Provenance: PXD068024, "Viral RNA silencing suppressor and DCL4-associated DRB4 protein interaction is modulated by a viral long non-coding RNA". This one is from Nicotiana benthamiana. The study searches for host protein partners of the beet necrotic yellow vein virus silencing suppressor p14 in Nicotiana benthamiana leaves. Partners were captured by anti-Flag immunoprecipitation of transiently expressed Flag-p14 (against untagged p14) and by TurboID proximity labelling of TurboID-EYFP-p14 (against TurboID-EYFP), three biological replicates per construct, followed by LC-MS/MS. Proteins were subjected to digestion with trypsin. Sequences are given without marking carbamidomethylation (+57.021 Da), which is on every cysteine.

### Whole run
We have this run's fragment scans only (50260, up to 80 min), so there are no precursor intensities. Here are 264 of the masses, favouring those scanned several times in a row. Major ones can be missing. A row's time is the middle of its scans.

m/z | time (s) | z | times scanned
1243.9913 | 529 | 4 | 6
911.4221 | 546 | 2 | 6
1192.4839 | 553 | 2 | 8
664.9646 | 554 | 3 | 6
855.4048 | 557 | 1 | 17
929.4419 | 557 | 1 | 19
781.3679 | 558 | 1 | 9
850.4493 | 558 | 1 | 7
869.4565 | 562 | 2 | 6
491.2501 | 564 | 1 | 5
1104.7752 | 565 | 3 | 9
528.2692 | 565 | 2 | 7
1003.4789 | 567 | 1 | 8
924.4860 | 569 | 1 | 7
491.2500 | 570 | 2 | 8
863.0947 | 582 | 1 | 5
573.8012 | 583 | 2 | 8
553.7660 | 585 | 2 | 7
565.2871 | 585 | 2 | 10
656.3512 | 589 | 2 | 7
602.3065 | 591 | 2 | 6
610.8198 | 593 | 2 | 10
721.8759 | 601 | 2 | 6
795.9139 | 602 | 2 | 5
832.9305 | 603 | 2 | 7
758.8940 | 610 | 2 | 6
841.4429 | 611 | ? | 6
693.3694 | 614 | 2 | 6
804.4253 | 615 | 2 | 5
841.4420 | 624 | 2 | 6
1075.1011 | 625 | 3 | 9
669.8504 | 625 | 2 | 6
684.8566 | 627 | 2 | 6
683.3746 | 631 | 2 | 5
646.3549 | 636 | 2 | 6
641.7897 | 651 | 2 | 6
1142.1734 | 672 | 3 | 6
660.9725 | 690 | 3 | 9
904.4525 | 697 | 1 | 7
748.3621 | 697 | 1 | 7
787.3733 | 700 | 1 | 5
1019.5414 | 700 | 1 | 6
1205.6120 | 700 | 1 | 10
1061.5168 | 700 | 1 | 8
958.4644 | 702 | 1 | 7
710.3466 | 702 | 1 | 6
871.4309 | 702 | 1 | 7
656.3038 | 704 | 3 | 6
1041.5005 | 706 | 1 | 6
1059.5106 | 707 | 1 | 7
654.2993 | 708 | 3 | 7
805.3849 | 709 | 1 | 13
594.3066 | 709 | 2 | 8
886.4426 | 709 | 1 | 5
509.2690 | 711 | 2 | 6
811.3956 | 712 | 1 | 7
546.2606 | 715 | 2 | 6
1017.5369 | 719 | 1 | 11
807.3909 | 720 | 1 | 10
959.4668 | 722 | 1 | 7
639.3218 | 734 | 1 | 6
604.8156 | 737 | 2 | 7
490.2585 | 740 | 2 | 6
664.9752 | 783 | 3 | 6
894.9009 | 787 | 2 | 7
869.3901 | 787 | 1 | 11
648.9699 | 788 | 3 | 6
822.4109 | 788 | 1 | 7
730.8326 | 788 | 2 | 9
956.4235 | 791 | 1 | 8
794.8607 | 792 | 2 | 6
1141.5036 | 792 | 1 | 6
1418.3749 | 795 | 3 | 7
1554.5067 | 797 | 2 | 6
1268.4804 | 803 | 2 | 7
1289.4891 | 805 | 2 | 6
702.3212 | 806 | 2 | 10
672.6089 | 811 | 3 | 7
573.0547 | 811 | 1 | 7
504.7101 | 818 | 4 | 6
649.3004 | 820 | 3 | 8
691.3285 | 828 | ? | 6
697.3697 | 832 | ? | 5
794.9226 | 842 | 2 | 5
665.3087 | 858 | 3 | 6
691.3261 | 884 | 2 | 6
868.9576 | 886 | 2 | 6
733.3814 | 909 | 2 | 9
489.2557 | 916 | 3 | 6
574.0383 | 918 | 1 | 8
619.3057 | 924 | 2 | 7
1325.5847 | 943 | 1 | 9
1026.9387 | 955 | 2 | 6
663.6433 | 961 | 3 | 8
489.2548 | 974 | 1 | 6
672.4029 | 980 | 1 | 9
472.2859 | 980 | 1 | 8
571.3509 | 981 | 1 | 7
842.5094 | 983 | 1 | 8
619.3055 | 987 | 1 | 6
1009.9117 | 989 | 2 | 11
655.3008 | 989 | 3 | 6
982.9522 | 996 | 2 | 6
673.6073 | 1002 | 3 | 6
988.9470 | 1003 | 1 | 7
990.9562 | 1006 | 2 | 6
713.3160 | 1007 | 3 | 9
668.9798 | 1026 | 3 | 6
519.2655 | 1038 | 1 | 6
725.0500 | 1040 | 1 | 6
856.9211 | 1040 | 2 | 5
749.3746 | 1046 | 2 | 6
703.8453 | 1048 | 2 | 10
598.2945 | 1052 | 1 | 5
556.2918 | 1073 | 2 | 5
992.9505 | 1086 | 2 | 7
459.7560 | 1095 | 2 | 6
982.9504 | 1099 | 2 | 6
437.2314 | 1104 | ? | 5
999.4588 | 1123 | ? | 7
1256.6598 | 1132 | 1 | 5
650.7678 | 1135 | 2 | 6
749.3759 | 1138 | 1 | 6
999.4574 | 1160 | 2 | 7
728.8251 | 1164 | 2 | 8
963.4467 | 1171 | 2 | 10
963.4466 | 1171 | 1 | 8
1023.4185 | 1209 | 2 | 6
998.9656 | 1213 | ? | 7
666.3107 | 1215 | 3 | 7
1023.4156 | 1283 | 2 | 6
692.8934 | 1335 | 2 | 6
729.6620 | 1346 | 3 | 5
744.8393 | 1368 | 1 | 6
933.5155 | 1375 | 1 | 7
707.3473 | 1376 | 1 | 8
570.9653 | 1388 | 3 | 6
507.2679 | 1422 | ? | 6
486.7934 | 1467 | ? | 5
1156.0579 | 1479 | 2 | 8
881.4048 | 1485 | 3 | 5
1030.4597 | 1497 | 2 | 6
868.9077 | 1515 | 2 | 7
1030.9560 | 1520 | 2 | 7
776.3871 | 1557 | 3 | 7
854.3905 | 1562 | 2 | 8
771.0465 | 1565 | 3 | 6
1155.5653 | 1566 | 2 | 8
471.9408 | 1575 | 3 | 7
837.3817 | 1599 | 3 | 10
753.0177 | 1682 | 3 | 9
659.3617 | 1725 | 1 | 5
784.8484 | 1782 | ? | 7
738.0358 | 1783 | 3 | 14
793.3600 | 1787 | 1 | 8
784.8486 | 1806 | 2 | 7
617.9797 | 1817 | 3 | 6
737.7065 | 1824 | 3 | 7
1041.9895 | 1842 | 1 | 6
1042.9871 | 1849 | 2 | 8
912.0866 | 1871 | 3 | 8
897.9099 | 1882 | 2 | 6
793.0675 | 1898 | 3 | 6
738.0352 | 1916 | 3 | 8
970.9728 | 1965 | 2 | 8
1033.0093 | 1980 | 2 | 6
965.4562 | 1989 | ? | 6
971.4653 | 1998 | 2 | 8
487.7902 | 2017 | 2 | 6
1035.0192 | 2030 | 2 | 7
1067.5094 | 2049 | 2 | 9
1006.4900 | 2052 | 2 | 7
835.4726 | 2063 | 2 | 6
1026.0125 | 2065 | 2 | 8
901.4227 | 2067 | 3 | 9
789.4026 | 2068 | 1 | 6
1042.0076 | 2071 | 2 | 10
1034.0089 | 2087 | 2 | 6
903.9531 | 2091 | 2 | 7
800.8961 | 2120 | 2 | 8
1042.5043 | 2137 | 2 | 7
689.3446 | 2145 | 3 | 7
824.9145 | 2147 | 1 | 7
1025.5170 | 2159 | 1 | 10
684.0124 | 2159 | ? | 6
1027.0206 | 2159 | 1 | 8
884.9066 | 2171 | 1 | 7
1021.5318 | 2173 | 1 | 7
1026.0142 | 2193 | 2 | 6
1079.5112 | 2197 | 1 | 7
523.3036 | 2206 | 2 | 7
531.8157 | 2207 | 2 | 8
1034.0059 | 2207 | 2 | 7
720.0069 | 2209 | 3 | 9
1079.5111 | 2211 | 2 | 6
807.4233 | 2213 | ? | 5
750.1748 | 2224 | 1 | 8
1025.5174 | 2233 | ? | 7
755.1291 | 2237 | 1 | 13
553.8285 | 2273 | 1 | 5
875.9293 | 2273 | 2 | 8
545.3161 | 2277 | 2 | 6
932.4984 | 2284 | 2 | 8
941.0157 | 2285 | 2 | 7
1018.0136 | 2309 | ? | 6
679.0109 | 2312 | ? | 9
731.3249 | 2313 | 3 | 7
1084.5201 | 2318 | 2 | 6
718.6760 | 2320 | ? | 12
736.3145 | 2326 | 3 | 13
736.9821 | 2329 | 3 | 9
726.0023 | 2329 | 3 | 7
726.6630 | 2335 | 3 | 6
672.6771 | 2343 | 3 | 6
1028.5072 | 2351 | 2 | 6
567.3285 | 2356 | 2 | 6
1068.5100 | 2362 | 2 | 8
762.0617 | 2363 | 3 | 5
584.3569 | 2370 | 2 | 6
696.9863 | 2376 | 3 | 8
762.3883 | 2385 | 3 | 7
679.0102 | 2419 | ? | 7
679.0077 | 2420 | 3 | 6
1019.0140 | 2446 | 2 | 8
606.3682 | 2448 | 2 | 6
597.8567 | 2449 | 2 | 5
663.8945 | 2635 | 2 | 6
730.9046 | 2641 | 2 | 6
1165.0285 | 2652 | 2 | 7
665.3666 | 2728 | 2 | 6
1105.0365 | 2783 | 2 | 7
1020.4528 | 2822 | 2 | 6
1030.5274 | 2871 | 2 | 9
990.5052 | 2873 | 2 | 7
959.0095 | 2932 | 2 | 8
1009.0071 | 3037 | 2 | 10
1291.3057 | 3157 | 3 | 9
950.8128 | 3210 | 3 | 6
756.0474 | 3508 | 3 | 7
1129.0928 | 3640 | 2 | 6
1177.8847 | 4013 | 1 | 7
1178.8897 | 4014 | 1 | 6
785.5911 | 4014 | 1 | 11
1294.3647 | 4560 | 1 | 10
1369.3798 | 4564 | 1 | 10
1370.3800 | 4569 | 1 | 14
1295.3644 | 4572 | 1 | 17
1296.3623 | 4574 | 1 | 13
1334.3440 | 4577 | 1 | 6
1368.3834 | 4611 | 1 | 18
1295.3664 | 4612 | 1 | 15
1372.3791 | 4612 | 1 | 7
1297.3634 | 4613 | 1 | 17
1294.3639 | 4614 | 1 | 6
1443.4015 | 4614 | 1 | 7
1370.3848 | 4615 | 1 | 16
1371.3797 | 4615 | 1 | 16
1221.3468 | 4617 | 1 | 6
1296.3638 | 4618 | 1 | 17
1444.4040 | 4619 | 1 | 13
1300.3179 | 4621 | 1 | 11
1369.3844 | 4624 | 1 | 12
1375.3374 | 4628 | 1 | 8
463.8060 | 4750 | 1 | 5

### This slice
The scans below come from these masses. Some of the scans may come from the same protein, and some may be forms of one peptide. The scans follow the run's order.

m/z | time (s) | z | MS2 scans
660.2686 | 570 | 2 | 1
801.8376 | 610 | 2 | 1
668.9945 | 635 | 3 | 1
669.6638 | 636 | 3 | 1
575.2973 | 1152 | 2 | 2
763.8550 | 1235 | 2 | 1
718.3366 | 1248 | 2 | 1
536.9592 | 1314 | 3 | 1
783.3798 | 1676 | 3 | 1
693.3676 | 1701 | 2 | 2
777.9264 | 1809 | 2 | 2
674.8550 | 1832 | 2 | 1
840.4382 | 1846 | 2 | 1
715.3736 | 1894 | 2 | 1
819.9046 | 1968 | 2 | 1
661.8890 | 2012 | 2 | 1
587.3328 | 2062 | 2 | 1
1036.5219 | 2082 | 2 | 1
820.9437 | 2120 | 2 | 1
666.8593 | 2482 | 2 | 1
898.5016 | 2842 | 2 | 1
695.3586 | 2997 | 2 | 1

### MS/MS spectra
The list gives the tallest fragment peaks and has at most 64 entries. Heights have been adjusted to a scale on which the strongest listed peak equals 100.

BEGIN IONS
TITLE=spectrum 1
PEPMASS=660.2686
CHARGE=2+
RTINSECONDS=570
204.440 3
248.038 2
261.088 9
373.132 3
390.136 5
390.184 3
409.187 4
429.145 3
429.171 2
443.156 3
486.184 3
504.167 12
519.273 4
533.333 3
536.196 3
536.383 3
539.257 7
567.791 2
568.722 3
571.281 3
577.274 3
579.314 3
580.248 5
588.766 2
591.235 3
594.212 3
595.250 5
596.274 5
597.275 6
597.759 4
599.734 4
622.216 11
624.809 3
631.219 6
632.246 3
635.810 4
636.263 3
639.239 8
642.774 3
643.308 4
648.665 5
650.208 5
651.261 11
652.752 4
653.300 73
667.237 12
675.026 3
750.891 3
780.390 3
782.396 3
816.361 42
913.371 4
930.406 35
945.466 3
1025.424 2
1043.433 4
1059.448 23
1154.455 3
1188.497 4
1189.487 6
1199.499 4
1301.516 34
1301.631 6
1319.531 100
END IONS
Match: MEENYGGSYNR
Certainty: 99%
From: Extensin isoform X1 (LOC104238241, A0A1U7XV97, Nicotiana sylvestris)
Identified fragments:
* 261.088 = b2
* 373.132 = int EEN
* 390.136 = b3
* 504.167 = b4
* 536.196 = int EENY
* 539.257 = y4
* 596.274 = y5
* 636.263 = y6-NH3
* 639.239 = a5
* 650.208 = b5-NH3
* 651.261 = prec-H2O^2+
* 653.300 = y6
* 667.237 = b5
* 816.361 = y7
* 913.371 = y8-NH3
* 930.406 = y8
* 1059.448 = y9
* 1188.497 = y10
* 1319.531 = prec

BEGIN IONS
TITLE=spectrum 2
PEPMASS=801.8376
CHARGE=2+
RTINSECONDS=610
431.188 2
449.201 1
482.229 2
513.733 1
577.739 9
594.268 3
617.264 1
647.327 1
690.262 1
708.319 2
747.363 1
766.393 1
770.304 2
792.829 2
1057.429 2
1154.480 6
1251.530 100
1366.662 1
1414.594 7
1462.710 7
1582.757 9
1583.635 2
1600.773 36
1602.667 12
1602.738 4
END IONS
Match: TSYPPPSM[+15.9949]EDSYGR
Certainty: 90%
From: Extensin isoform X1 (LOC104238241, A0A1U7XV97, Nicotiana sylvestris)
Identified fragments:
* 431.188 = b4-H2O
* 449.201 = b4
* 482.229 = y4
* 577.739 = y10^2+
* 617.264 = y11-H2O^2+
* 792.829 = prec-H2O^2+
* 1057.429 = y9
* 1154.480 = y10
* 1251.530 = y11
* 1414.594 = y12
* 1602.667 = prec

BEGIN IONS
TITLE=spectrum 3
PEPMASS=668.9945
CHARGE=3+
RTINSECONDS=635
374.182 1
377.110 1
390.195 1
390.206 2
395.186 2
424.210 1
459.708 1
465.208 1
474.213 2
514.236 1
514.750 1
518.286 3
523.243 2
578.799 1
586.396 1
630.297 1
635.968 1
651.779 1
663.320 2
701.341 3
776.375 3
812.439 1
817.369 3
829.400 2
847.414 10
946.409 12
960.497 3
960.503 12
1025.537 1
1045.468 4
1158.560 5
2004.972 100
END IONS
Match: LREDSTDEVLAEEKNEK
Certainty: 90%
From: RNA helicase (LOC104238888, A0A1U7XYS9, Nicotiana sylvestris)
Identified fragments:
* 390.195 = y3
* 424.210 = y7^2+
* 514.236 = b9-H2O^2+
* 518.286 = y4
* 523.243 = b9^2+
* 663.320 = prec-NH3^3+
* 776.375 = y6
* 817.369 = b7
* 829.400 = y7-H2O
* 847.414 = y7
* 946.409 = b8
* 960.497 = y8
* 1045.468 = b9
* 1158.560 = b10
* 2004.972 = prec

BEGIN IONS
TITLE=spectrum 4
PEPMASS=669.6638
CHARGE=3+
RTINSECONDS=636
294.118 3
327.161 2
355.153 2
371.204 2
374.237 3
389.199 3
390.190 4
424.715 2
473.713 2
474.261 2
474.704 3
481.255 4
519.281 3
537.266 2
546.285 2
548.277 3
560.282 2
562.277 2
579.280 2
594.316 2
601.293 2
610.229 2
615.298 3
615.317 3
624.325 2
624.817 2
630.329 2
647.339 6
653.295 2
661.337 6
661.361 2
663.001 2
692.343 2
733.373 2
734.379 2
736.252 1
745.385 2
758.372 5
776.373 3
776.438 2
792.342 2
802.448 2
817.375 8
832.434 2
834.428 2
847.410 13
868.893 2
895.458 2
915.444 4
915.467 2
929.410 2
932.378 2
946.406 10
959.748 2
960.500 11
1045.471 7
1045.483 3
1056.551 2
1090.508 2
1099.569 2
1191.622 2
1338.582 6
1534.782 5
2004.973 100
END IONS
Match: LREDSTDEVLAEEKNEK with an M+2 precursor
Certainty: 90%
From: RNA helicase (LOC104238888, A0A1U7XYS9, Nicotiana sylvestris)
Identified fragments:
* 473.713 = b8^2+
* 601.293 = b5
* 615.298 = b11^2+
* 647.339 = y5
* 663.001 = prec-H2O^3+
* 758.372 = y6-H2O
* 776.373 = y6
* 817.375 = b7
* 847.410 = y7
* 946.406 = b8
* 960.500 = y8
* 1045.483 = b9
* 2004.973 = prec

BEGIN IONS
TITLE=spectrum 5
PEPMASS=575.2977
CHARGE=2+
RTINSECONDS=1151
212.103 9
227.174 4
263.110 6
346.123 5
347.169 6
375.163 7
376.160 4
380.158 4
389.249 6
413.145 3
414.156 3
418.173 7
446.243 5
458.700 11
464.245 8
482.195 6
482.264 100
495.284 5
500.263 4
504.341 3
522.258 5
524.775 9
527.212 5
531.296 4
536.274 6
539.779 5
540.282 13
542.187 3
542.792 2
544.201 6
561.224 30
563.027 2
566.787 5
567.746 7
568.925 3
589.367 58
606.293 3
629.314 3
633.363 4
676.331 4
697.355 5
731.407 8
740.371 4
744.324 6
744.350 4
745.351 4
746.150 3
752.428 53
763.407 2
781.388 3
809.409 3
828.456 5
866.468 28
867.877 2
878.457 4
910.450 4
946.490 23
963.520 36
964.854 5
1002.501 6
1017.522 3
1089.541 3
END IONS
Match: ADPNYSLTIR
Certainty: 99%
From: Extensin isoform X1 (LOC104238241, A0A1U7XV97, Nicotiana sylvestris)
Identified fragments:
* 212.103 = int PN
* 375.163 = int PNY
* 380.158 = b4-H2O
* 389.249 = y3
* 482.264 = y8^2+
* 539.779 = y9^2+
* 544.201 = b5-NH3
* 561.224 = b5
* 566.787 = prec-NH3^2+
* 589.367 = y5
* 676.331 = int PNYSLT
* 744.324 = b7-NH3
* 752.428 = y6
* 866.468 = y7
* 946.490 = y8-NH3
* 963.520 = y8

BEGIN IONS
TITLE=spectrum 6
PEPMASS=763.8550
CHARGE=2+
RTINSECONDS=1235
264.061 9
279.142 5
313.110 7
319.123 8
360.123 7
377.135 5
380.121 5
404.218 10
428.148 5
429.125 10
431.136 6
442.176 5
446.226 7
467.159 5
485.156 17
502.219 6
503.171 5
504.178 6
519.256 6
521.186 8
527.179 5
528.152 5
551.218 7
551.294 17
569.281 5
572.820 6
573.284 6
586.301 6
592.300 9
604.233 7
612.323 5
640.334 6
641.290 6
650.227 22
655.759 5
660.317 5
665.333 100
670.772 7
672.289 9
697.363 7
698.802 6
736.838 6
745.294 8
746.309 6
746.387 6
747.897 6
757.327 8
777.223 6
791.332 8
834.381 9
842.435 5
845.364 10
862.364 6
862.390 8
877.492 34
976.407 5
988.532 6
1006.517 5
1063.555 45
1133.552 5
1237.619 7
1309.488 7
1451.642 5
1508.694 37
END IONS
Match: SDSSSGELVNFTQR
Certainty: 99%
From: 5-epiaristolochene 1,3-dihydroxylase (CYP71D20, Q94FM7, Nicotiana tabacum)
Identified fragments:
* 319.123 = int SSSG
* 377.135 = b4
* 404.218 = y3
* 503.171 = b6-H2O
* 521.186 = b6
* 551.294 = y4
* 650.227 = b7
* 665.333 = y5
* 745.294 = b8-H2O
* 746.387 = y6-H2O
* 834.381 = a9
* 862.390 = b9
* 877.492 = y7
* 976.407 = b10
* 988.532 = y8-H2O
* 1006.517 = y8
* 1063.555 = y9
* 1133.552 = y10-NH3
* 1237.619 = y11

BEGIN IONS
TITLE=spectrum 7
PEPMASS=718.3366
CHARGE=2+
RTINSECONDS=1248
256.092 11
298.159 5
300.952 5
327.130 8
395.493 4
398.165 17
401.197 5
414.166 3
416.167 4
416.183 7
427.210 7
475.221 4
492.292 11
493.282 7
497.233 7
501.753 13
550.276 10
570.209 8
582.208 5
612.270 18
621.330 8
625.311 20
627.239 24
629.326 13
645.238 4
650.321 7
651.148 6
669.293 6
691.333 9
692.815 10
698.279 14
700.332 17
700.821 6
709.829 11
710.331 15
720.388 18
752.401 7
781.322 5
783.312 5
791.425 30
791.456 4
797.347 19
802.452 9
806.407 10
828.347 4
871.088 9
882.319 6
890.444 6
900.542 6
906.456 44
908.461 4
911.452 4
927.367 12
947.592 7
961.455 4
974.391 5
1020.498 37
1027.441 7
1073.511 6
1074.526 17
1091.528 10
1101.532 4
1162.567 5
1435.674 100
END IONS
Match: EGSAANDAVETMIK
Certainty: 99%
From: LOW QUALITY PROTEIN: protein CELLULOSE SYNTHASE INTERACTIVE 1 (LOC107788081, A0AC58SHD2, Nicotiana tabacum)
Identified fragments:
* 256.092 = b3-H2O
* 327.130 = b4-H2O
* 398.165 = b5-H2O
* 416.183 = b5
* 475.221 = int ETMI
* 492.292 = y4
* 501.753 = y9-H2O^2+
* 621.330 = y5
* 625.311 = y12^2+
* 627.239 = b7-H2O
* 645.238 = b7
* 698.279 = b8-H2O
* 709.829 = prec-NH3^2+
* 710.331 = prec-NH3^2+ 13C
* 720.388 = y6
* 791.425 = y7
* 797.347 = b9-H2O
* 906.456 = y8
* 927.367 = b10-NH3
* 1020.498 = y9
* 1027.441 = b11-H2O
* 1073.511 = y10-H2O
* 1074.526 = y10-NH3
* 1091.528 = y10
* 1162.567 = y11
* 1435.674 = prec

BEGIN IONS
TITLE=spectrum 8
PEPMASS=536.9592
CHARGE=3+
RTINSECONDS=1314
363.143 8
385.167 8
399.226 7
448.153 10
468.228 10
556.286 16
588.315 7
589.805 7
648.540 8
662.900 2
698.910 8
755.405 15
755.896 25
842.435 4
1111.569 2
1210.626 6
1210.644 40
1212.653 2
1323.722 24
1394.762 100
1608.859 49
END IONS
Match: VDAIVEDVINEHKK
Certainty: 90%
From: 5-epiaristolochene 1,3-dihydroxylase (CYP71D20, Q94FM7, Nicotiana tabacum)
Identified fragments:
* 399.226 = b4
* 556.286 = y9^2+
* 755.405 = y13^2+
* 1111.569 = y9
* 1210.644 = y10
* 1323.722 = y11
* 1394.762 = y12
* 1608.859 = prec

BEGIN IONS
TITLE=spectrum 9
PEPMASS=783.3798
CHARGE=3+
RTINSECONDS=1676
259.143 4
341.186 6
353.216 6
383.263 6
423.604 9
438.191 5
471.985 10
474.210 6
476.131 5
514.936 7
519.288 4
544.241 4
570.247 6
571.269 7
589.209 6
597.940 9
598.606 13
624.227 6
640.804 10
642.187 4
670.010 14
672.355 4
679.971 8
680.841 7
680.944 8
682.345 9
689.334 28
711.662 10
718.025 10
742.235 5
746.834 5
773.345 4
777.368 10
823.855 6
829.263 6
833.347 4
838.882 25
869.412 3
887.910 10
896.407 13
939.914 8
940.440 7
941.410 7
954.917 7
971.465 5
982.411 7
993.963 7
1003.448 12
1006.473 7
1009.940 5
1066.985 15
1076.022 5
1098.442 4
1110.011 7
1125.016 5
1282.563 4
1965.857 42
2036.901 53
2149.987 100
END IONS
Match: VVLASSDPSDPFQHWYKDEK
Certainty: 99%
From: Extensin isoform X1 (LOC104238241, A0A1U7XV97, Nicotiana sylvestris)
Identified fragments:
* 383.263 = b4
* 544.241 = int PSDPF
* 640.804 = y9^2+
* 672.355 = b7
* 682.345 = y5
* 689.334 = y10^2+
* 746.834 = y11^2+
* 777.368 = prec-H2O^3+
* 838.882 = y13^2+
* 896.407 = y14^2+
* 939.914 = y15^2+
* 971.465 = b10
* 1009.940 = y17-H2O^2+
* 1066.985 = y18-NH3^2+
* 1125.016 = y19^2+
* 1965.857 = y16
* 2036.901 = y17
* 2149.987 = y18

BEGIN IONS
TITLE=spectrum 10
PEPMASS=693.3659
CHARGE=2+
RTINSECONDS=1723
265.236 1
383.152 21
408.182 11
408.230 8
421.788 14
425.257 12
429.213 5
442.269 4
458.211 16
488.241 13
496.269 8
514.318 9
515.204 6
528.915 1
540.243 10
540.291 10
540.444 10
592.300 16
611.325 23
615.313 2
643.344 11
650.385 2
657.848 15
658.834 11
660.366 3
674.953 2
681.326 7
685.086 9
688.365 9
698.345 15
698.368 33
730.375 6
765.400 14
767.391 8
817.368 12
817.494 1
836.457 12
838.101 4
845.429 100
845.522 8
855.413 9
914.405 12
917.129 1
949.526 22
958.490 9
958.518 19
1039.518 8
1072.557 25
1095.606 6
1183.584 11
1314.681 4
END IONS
Match: ALENLFSADHIR
Certainty: 99%
From: LOW QUALITY PROTEIN: protein CELLULOSE SYNTHASE INTERACTIVE 1 (LOC107788081, A0AC58SHD2, Nicotiana tabacum)
Identified fragments:
* 408.230 = y3-NH3
* 425.257 = y3
* 540.291 = y4
* 592.300 = y10-H2O^2+
* 611.325 = y5
* 657.848 = y11^2+
* 681.326 = y6-NH3
* 688.365 = b6
* 698.368 = y6
* 845.429 = y7
* 958.518 = y8
* 1072.557 = y9
* 1183.584 = y10-H2O
* 1314.681 = y11

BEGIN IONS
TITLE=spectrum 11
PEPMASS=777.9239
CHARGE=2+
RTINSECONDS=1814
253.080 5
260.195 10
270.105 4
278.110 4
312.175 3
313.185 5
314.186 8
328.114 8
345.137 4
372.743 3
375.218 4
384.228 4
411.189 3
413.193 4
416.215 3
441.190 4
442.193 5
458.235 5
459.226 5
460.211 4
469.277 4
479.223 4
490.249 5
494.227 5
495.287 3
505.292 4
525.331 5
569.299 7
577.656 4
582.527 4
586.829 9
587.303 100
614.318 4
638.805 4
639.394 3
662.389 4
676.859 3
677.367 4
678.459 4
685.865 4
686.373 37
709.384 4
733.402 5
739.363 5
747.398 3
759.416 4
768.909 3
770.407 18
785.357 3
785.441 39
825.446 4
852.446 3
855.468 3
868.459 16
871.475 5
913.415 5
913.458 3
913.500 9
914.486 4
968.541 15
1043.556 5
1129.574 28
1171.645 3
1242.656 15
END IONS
Match: ALQLSEQVVPDDLK
Certainty: 99%
From: RNA helicase (LOC104238888, A0A1U7XYS9, Nicotiana sylvestris)
Identified fragments:
* 260.195 = y2
* 313.185 = b3
* 328.114 = int PDD
* 490.249 = y4
* 495.287 = b5-H2O
* 569.299 = y5-H2O
* 587.303 = y5
* 676.859 = y12-H2O^2+
* 677.367 = y12-H2O^2+ 13C
* 685.865 = y12^2+
* 686.373 = y6
* 733.402 = y13-H2O^2+
* 768.909 = prec-H2O^2+
* 770.407 = b7
* 785.441 = y7
* 852.446 = b8-NH3
* 913.500 = y8
* 968.541 = b9
* 1129.574 = y10
* 1242.656 = y11

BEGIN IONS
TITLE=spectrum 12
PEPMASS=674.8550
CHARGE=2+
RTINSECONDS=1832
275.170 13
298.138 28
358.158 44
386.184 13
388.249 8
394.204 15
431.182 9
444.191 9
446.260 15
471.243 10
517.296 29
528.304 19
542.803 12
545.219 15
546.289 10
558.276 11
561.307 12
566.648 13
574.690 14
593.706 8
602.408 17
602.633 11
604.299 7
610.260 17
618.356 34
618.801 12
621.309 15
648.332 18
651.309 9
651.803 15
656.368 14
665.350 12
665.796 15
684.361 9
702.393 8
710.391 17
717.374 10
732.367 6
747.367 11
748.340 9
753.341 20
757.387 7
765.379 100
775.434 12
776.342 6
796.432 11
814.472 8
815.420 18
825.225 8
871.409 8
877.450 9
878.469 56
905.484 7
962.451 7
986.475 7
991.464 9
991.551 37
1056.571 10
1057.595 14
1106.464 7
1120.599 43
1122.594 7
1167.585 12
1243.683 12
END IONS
Match: DIELIM[+15.9949]TELQK
Certainty: 99%
From: ATP synthase subunit gamma (LOC104216179, A0A1U7VDR5, Nicotiana sylvestris)
Identified fragments:
* 275.170 = y2
* 358.158 = b3
* 388.249 = y3
* 471.243 = b4
* 517.296 = y4
* 618.356 = y5
* 747.367 = y6-H2O
* 748.340 = y6-NH3
* 765.379 = y6
* 878.469 = y7
* 991.551 = y8
* 1120.599 = y9

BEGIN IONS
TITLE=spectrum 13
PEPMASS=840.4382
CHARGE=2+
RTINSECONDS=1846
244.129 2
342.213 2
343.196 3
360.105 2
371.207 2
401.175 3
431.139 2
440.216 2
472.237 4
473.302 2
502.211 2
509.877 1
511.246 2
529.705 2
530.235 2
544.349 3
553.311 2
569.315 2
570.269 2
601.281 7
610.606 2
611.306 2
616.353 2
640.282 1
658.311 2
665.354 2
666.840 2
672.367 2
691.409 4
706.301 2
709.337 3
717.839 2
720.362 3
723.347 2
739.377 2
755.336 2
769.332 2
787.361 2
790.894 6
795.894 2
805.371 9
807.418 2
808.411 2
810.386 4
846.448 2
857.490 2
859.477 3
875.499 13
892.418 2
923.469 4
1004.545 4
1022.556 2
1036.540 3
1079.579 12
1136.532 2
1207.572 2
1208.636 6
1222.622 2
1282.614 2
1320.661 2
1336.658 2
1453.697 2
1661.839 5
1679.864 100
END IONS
Match: VKDEEGFPSFALVNK
Certainty: 99%
From: Extensin isoform X1 (LOC104238241, A0A1U7XV97, Nicotiana sylvestris)
Identified fragments:
* 244.129 = y2-NH3
* 342.213 = y3-H2O
* 343.196 = b3
* 431.139 = int DEEG
* 472.237 = b4
* 473.302 = y4
* 502.211 = int KDEE
* 544.349 = y5
* 601.281 = b5
* 640.282 = b6-H2O
* 658.311 = b6
* 691.409 = y6
* 717.839 = y13-H2O^2+
* 787.361 = b7-H2O
* 790.894 = y14^2+
* 805.371 = b7
* 857.490 = y8-H2O
* 875.499 = y8
* 1004.545 = y9-H2O
* 1022.556 = y9
* 1079.579 = y10
* 1136.532 = b10
* 1207.572 = b11
* 1208.636 = y11
* 1320.661 = b12
* 1679.864 = prec

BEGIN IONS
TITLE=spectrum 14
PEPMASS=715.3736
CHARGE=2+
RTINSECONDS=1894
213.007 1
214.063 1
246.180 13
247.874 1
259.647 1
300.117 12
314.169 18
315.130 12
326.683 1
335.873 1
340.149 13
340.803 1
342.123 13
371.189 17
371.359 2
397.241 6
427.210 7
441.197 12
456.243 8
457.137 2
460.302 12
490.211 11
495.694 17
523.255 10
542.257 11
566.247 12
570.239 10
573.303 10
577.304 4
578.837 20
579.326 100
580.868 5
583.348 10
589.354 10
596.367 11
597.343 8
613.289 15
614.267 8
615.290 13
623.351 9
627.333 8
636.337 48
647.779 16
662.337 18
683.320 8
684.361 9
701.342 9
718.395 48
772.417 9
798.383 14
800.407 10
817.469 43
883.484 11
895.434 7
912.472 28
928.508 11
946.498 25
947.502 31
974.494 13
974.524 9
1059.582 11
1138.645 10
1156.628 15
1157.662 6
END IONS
Match: ASDPLEVEETLVK
Certainty: 99%
From: LOW QUALITY PROTEIN: protein CELLULOSE SYNTHASE INTERACTIVE 1 (LOC107788081, A0AC58SHD2, Nicotiana tabacum)
Identified fragments:
* 246.180 = y2
* 300.117 = int SDP
* 578.837 = y10^2+
* 589.354 = y5
* 613.289 = b6
* 627.333 = y11-H2O^2+
* 636.337 = y11^2+
* 718.395 = y6
* 817.469 = y7
* 928.508 = y8-H2O
* 946.498 = y8
* 1059.582 = y9
* 1138.645 = y10-H2O
* 1156.628 = y10

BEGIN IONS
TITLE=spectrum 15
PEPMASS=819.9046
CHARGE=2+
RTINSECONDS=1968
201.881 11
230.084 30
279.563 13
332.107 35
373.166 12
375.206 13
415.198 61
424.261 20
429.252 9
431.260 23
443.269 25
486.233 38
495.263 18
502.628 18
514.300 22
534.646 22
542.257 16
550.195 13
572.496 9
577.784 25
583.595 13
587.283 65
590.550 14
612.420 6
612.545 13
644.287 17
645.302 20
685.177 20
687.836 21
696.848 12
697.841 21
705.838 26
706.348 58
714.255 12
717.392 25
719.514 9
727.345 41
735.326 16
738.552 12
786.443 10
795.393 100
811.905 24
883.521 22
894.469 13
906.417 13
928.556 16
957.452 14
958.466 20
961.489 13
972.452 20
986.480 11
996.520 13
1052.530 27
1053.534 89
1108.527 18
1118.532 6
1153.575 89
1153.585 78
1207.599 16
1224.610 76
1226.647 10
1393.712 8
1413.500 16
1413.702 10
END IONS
Match: DLWATGTVNEEYLK
Certainty: 99%
From: LOW QUALITY PROTEIN: protein CELLULOSE SYNTHASE INTERACTIVE 1 (LOC107788081, A0AC58SHD2, Nicotiana tabacum)
Identified fragments:
* 415.198 = b3
* 486.233 = b4
* 587.283 = b5
* 696.848 = y12-H2O^2+
* 705.838 = y12^2+
* 727.345 = b7-H2O
* 795.393 = y6
* 894.469 = y7
* 958.466 = b9
* 1052.530 = y9
* 1153.575 = y10
* 1207.599 = y11-NH3
* 1224.610 = y11

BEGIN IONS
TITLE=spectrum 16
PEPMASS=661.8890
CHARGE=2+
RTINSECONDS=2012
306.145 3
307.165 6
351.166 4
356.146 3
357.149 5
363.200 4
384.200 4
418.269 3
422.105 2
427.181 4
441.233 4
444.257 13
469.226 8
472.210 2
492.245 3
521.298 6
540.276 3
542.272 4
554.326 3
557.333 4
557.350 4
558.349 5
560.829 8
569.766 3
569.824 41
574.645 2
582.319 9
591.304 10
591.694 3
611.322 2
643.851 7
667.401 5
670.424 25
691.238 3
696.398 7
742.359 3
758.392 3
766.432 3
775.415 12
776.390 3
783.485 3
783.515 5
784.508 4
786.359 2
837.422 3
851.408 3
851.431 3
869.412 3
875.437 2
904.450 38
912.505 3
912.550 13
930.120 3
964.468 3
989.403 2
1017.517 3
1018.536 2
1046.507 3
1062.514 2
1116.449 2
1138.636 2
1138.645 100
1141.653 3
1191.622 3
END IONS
Match: AIPEEIILPATR
Certainty: 99%
From: LOW QUALITY PROTEIN: protein CELLULOSE SYNTHASE INTERACTIVE 1 (LOC107788081, A0AC58SHD2, Nicotiana tabacum)
Identified fragments:
* 356.146 = int PEE
* 444.257 = y4
* 469.226 = int IPEE
* 521.298 = y9^2+
* 540.276 = b5
* 557.333 = y5
* 560.829 = y10-H2O^2+
* 569.824 = y10^2+
* 670.424 = y6
* 766.432 = b7
* 783.515 = y7
* 912.550 = y8
* 1138.645 = y10

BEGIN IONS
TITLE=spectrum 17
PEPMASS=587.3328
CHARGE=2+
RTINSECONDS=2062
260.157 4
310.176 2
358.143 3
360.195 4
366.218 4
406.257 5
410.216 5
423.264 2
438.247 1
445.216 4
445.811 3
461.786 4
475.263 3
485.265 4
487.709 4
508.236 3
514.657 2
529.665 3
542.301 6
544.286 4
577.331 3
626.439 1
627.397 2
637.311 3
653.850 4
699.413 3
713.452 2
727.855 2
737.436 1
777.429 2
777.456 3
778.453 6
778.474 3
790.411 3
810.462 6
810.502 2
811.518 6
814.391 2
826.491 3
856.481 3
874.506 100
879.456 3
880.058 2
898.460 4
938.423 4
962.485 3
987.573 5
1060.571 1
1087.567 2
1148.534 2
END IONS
Match: unknown

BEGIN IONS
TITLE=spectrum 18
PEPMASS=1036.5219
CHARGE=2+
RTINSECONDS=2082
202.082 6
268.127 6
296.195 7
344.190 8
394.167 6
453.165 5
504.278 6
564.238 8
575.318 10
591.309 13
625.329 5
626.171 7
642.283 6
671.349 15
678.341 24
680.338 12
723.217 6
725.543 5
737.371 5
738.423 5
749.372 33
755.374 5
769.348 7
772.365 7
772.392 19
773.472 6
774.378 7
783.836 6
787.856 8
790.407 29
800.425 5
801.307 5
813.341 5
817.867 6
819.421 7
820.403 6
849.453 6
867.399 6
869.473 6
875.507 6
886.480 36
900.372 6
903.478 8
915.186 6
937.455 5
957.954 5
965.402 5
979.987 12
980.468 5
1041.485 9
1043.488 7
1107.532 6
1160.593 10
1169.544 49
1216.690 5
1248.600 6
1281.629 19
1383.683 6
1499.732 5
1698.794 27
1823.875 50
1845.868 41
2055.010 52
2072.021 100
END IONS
Match: LLFSNNTIQEYASSETVR
Certainty: 99%
From: LOW QUALITY PROTEIN: protein CELLULOSE SYNTHASE INTERACTIVE 1 (LOC107788081, A0AC58SHD2, Nicotiana tabacum)
Identified fragments:
* 202.082 = int SN
* 504.278 = y4
* 575.318 = b5
* 591.309 = y5
* 671.349 = b6-H2O
* 678.341 = y6
* 749.372 = y7
* 772.392 = b7-H2O
* 790.407 = b7
* 1041.485 = y9
* 1160.593 = b10
* 1169.544 = y10
* 1383.683 = y12
* 1698.794 = y15
* 1845.868 = y16
* 2072.021 = prec

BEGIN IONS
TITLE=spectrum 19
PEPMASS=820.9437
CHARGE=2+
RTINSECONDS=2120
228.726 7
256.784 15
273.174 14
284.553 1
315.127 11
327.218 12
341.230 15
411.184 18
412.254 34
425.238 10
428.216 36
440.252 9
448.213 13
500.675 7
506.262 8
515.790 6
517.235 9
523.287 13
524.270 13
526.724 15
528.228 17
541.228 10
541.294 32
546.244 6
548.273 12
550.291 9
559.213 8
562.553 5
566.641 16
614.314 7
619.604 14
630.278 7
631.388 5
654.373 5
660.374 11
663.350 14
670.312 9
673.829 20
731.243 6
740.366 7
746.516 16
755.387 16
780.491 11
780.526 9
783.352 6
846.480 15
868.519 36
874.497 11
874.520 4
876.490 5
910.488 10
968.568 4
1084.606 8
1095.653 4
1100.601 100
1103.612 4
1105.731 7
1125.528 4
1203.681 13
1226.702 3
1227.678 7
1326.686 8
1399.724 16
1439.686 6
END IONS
Match: LLNAEPETILVDASR
Certainty: 75%
From: LOW QUALITY PROTEIN: protein CELLULOSE SYNTHASE INTERACTIVE 1 (LOC107788081, A0AC58SHD2, Nicotiana tabacum), if the peptide is right
Identified fragments:
* 315.127 = int NAE
* 412.254 = b4
* 428.216 = int LNAE
* 448.213 = y4
* 523.287 = b5-H2O
* 524.270 = b5-NH3
* 541.294 = b5
* 660.374 = y6
* 755.387 = y14-H2O^2+
* 874.497 = y8
* 1100.601 = y10

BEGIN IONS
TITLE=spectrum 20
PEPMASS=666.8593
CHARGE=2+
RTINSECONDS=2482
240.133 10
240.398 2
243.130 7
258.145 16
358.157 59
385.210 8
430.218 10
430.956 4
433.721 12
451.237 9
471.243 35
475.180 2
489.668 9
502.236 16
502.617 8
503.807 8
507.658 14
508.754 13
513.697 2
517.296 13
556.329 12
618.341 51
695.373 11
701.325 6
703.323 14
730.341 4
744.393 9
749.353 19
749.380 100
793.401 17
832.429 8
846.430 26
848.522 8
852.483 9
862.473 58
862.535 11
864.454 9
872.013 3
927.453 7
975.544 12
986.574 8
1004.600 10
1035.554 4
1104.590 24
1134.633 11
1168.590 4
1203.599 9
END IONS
Compared with scan 12, the neutral mass is about 15.99 Da lighter. Shared peaks include scan 12's b3, b4, y4 and y5. Moved by the same mass: that scan's y6 to 749.380, y7 to 862.473, y8 to 975.544, y9 to 1104.590.
Match: DIELIMTELQK
Certainty: 99%
From: ATP synthase subunit gamma (LOC104216179, A0A1U7VDR5, Nicotiana sylvestris)
Identified fragments:
* 243.130 = int IE
* 258.145 = y2-NH3
* 358.157 = b3
* 471.243 = b4
* 517.296 = y4
* 618.341 = y5
* 749.380 = y6
* 862.473 = y7
* 927.453 = b8-H2O
* 975.544 = y8
* 1104.590 = y9
* 1168.590 = b10-H2O

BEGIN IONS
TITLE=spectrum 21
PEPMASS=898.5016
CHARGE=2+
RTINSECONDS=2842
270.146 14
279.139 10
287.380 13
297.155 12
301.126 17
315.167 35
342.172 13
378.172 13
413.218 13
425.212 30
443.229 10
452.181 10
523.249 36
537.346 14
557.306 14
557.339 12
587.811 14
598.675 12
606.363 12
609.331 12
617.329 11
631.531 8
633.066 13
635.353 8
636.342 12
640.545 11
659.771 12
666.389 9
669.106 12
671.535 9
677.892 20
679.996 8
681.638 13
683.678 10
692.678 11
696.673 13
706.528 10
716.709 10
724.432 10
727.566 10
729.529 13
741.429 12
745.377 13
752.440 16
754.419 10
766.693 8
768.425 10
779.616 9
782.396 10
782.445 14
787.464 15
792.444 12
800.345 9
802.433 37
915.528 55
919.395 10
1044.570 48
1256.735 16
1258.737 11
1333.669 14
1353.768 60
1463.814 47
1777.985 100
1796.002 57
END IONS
Match: QSVQPLVEILNTGLER
Certainty: 90%
From: LOW QUALITY PROTEIN: protein CELLULOSE SYNTHASE INTERACTIVE 1 (LOC107788081, A0AC58SHD2, Nicotiana tabacum)
Identified fragments:
* 297.155 = b3-H2O
* 315.167 = b3
* 425.212 = b4-H2O
* 443.229 = b4
* 523.249 = b5-NH3
* 557.306 = y5-H2O
* 635.353 = b6-H2O
* 636.342 = b6-NH3
* 724.432 = a7
* 741.429 = y13^2+
* 752.440 = b7
* 782.445 = y14-NH3^2+
* 802.433 = y7
* 915.528 = y8
* 1044.570 = y9
* 1256.735 = y11
* 1353.768 = y12
* 1463.814 = y13-H2O
* 1796.002 = prec

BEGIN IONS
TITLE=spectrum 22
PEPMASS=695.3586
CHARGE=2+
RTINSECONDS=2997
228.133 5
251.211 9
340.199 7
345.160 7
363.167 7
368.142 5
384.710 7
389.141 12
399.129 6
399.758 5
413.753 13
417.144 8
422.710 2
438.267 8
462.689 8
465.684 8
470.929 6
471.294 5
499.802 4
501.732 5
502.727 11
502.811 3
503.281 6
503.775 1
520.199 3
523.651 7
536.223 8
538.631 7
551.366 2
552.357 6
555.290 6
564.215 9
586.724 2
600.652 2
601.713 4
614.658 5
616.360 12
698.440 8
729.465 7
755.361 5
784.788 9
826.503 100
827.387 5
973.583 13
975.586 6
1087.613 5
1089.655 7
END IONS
Match: [+42.0106]-MENFPIINLEK
Certainty: 99%
From: 1-aminocyclopropane-1-carboxylate oxidase (ACO, Q43792, Nicotiana tabacum)
Identified fragments:
* 228.133 = int IN
* 399.129 = b3-H2O
* 413.753 = y7^2+
* 417.144 = b3
* 471.294 = int FPII
* 503.281 = y4
* 564.215 = b4
* 616.360 = y5
* 729.465 = y6
* 826.503 = y7
* 973.583 = y8
* 1087.613 = y9

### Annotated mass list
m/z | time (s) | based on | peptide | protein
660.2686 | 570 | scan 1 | MEENYGGSYNR | Extensin isoform X1 (A0A1U7XV97)
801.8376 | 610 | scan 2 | TSYPPPSM[+15.9949]EDSYGR | Extensin isoform X1 (A0A1U7XV97)
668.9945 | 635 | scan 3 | LREDSTDEVLAEEKNEK | RNA helicase (A0A1U7XYS9)
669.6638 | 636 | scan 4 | LREDSTDEVLAEEKNEK with an M+2 precursor | RNA helicase (A0A1U7XYS9)
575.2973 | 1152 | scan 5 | ADPNYSLTIR | Extensin isoform X1 (A0A1U7XV97)
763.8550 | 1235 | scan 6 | SDSSSGELVNFTQR | CYP71D20
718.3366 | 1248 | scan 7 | EGSAANDAVETMIK | LOW QUALITY PROTEIN: protein CELLULOSE SYNTHASE INTERACTIVE 1 (A0AC58SHD2)
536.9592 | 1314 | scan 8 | VDAIVEDVINEHKK | CYP71D20
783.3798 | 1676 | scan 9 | VVLASSDPSDPFQHWYKDEK | Extensin isoform X1 (A0A1U7XV97)
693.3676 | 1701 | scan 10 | ALENLFSADHIR | LOW QUALITY PROTEIN: protein CELLULOSE SYNTHASE INTERACTIVE 1 (A0AC58SHD2)
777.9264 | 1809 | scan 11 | ALQLSEQVVPDDLK | RNA helicase (A0A1U7XYS9)
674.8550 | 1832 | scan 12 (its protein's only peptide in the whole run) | DIELIM[+15.9949]TELQK | ATP synthase subunit gamma (A0A1U7VDR5) (rests on one peptide)
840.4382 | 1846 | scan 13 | VKDEEGFPSFALVNK | Extensin isoform X1 (A0A1U7XV97)
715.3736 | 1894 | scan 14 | ASDPLEVEETLVK | LOW QUALITY PROTEIN: protein CELLULOSE SYNTHASE INTERACTIVE 1 (A0AC58SHD2)
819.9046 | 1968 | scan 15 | DLWATGTVNEEYLK | LOW QUALITY PROTEIN: protein CELLULOSE SYNTHASE INTERACTIVE 1 (A0AC58SHD2)
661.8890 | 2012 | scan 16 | AIPEEIILPATR | LOW QUALITY PROTEIN: protein CELLULOSE SYNTHASE INTERACTIVE 1 (A0AC58SHD2)
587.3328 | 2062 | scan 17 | unknown | -
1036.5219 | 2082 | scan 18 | LLFSNNTIQEYASSETVR | LOW QUALITY PROTEIN: protein CELLULOSE SYNTHASE INTERACTIVE 1 (A0AC58SHD2)
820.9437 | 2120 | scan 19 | LLNAEPETILVDASR (uncertain) | LOW QUALITY PROTEIN: protein CELLULOSE SYNTHASE INTERACTIVE 1 (A0AC58SHD2), if the peptide is right
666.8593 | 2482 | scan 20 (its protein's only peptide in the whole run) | DIELIMTELQK | ATP synthase subunit gamma (A0A1U7VDR5) (rests on one peptide)
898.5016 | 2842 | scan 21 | QSVQPLVEILNTGLER | LOW QUALITY PROTEIN: protein CELLULOSE SYNTHASE INTERACTIVE 1 (A0AC58SHD2)
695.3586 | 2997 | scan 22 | [+42.0106]-MENFPIINLEK | ACO

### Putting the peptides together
- Scans 1, 2, 5, 9 and 13: 5 peptides of Extensin isoform X1 (LOC104238241, A0A1U7XV97, Nicotiana sylvestris). These scans cover residues 77-90, 98-108, 178-187, 191-210 and 215-229 of its 323 residues.
- Scans 3, 4 and 11: 2 peptides of RNA helicase (LOC104238888, A0A1U7XYS9, Nicotiana sylvestris). These scans cover residues 215-231 and 861-874 of its 1142 residues.
- Scans 6 and 8: 2 peptides of 5-epiaristolochene 1,3-dihydroxylase (CYP71D20, Q94FM7, Nicotiana tabacum). These scans cover residues 162-175 and 242-255 of its 504 residues.
- Scans 7, 10, 14, 15, 16, 18 and 21: 7 peptides of LOW QUALITY PROTEIN: protein CELLULOSE SYNTHASE INTERACTIVE 1 (LOC107788081, A0AC58SHD2, Nicotiana tabacum). These scans cover residues 383-395, 629-642, 757-768, 1281-1292, 1299-1314, 1870-1887 and 1896-1909 of its 2133 residues. Scan 19 may belong here too.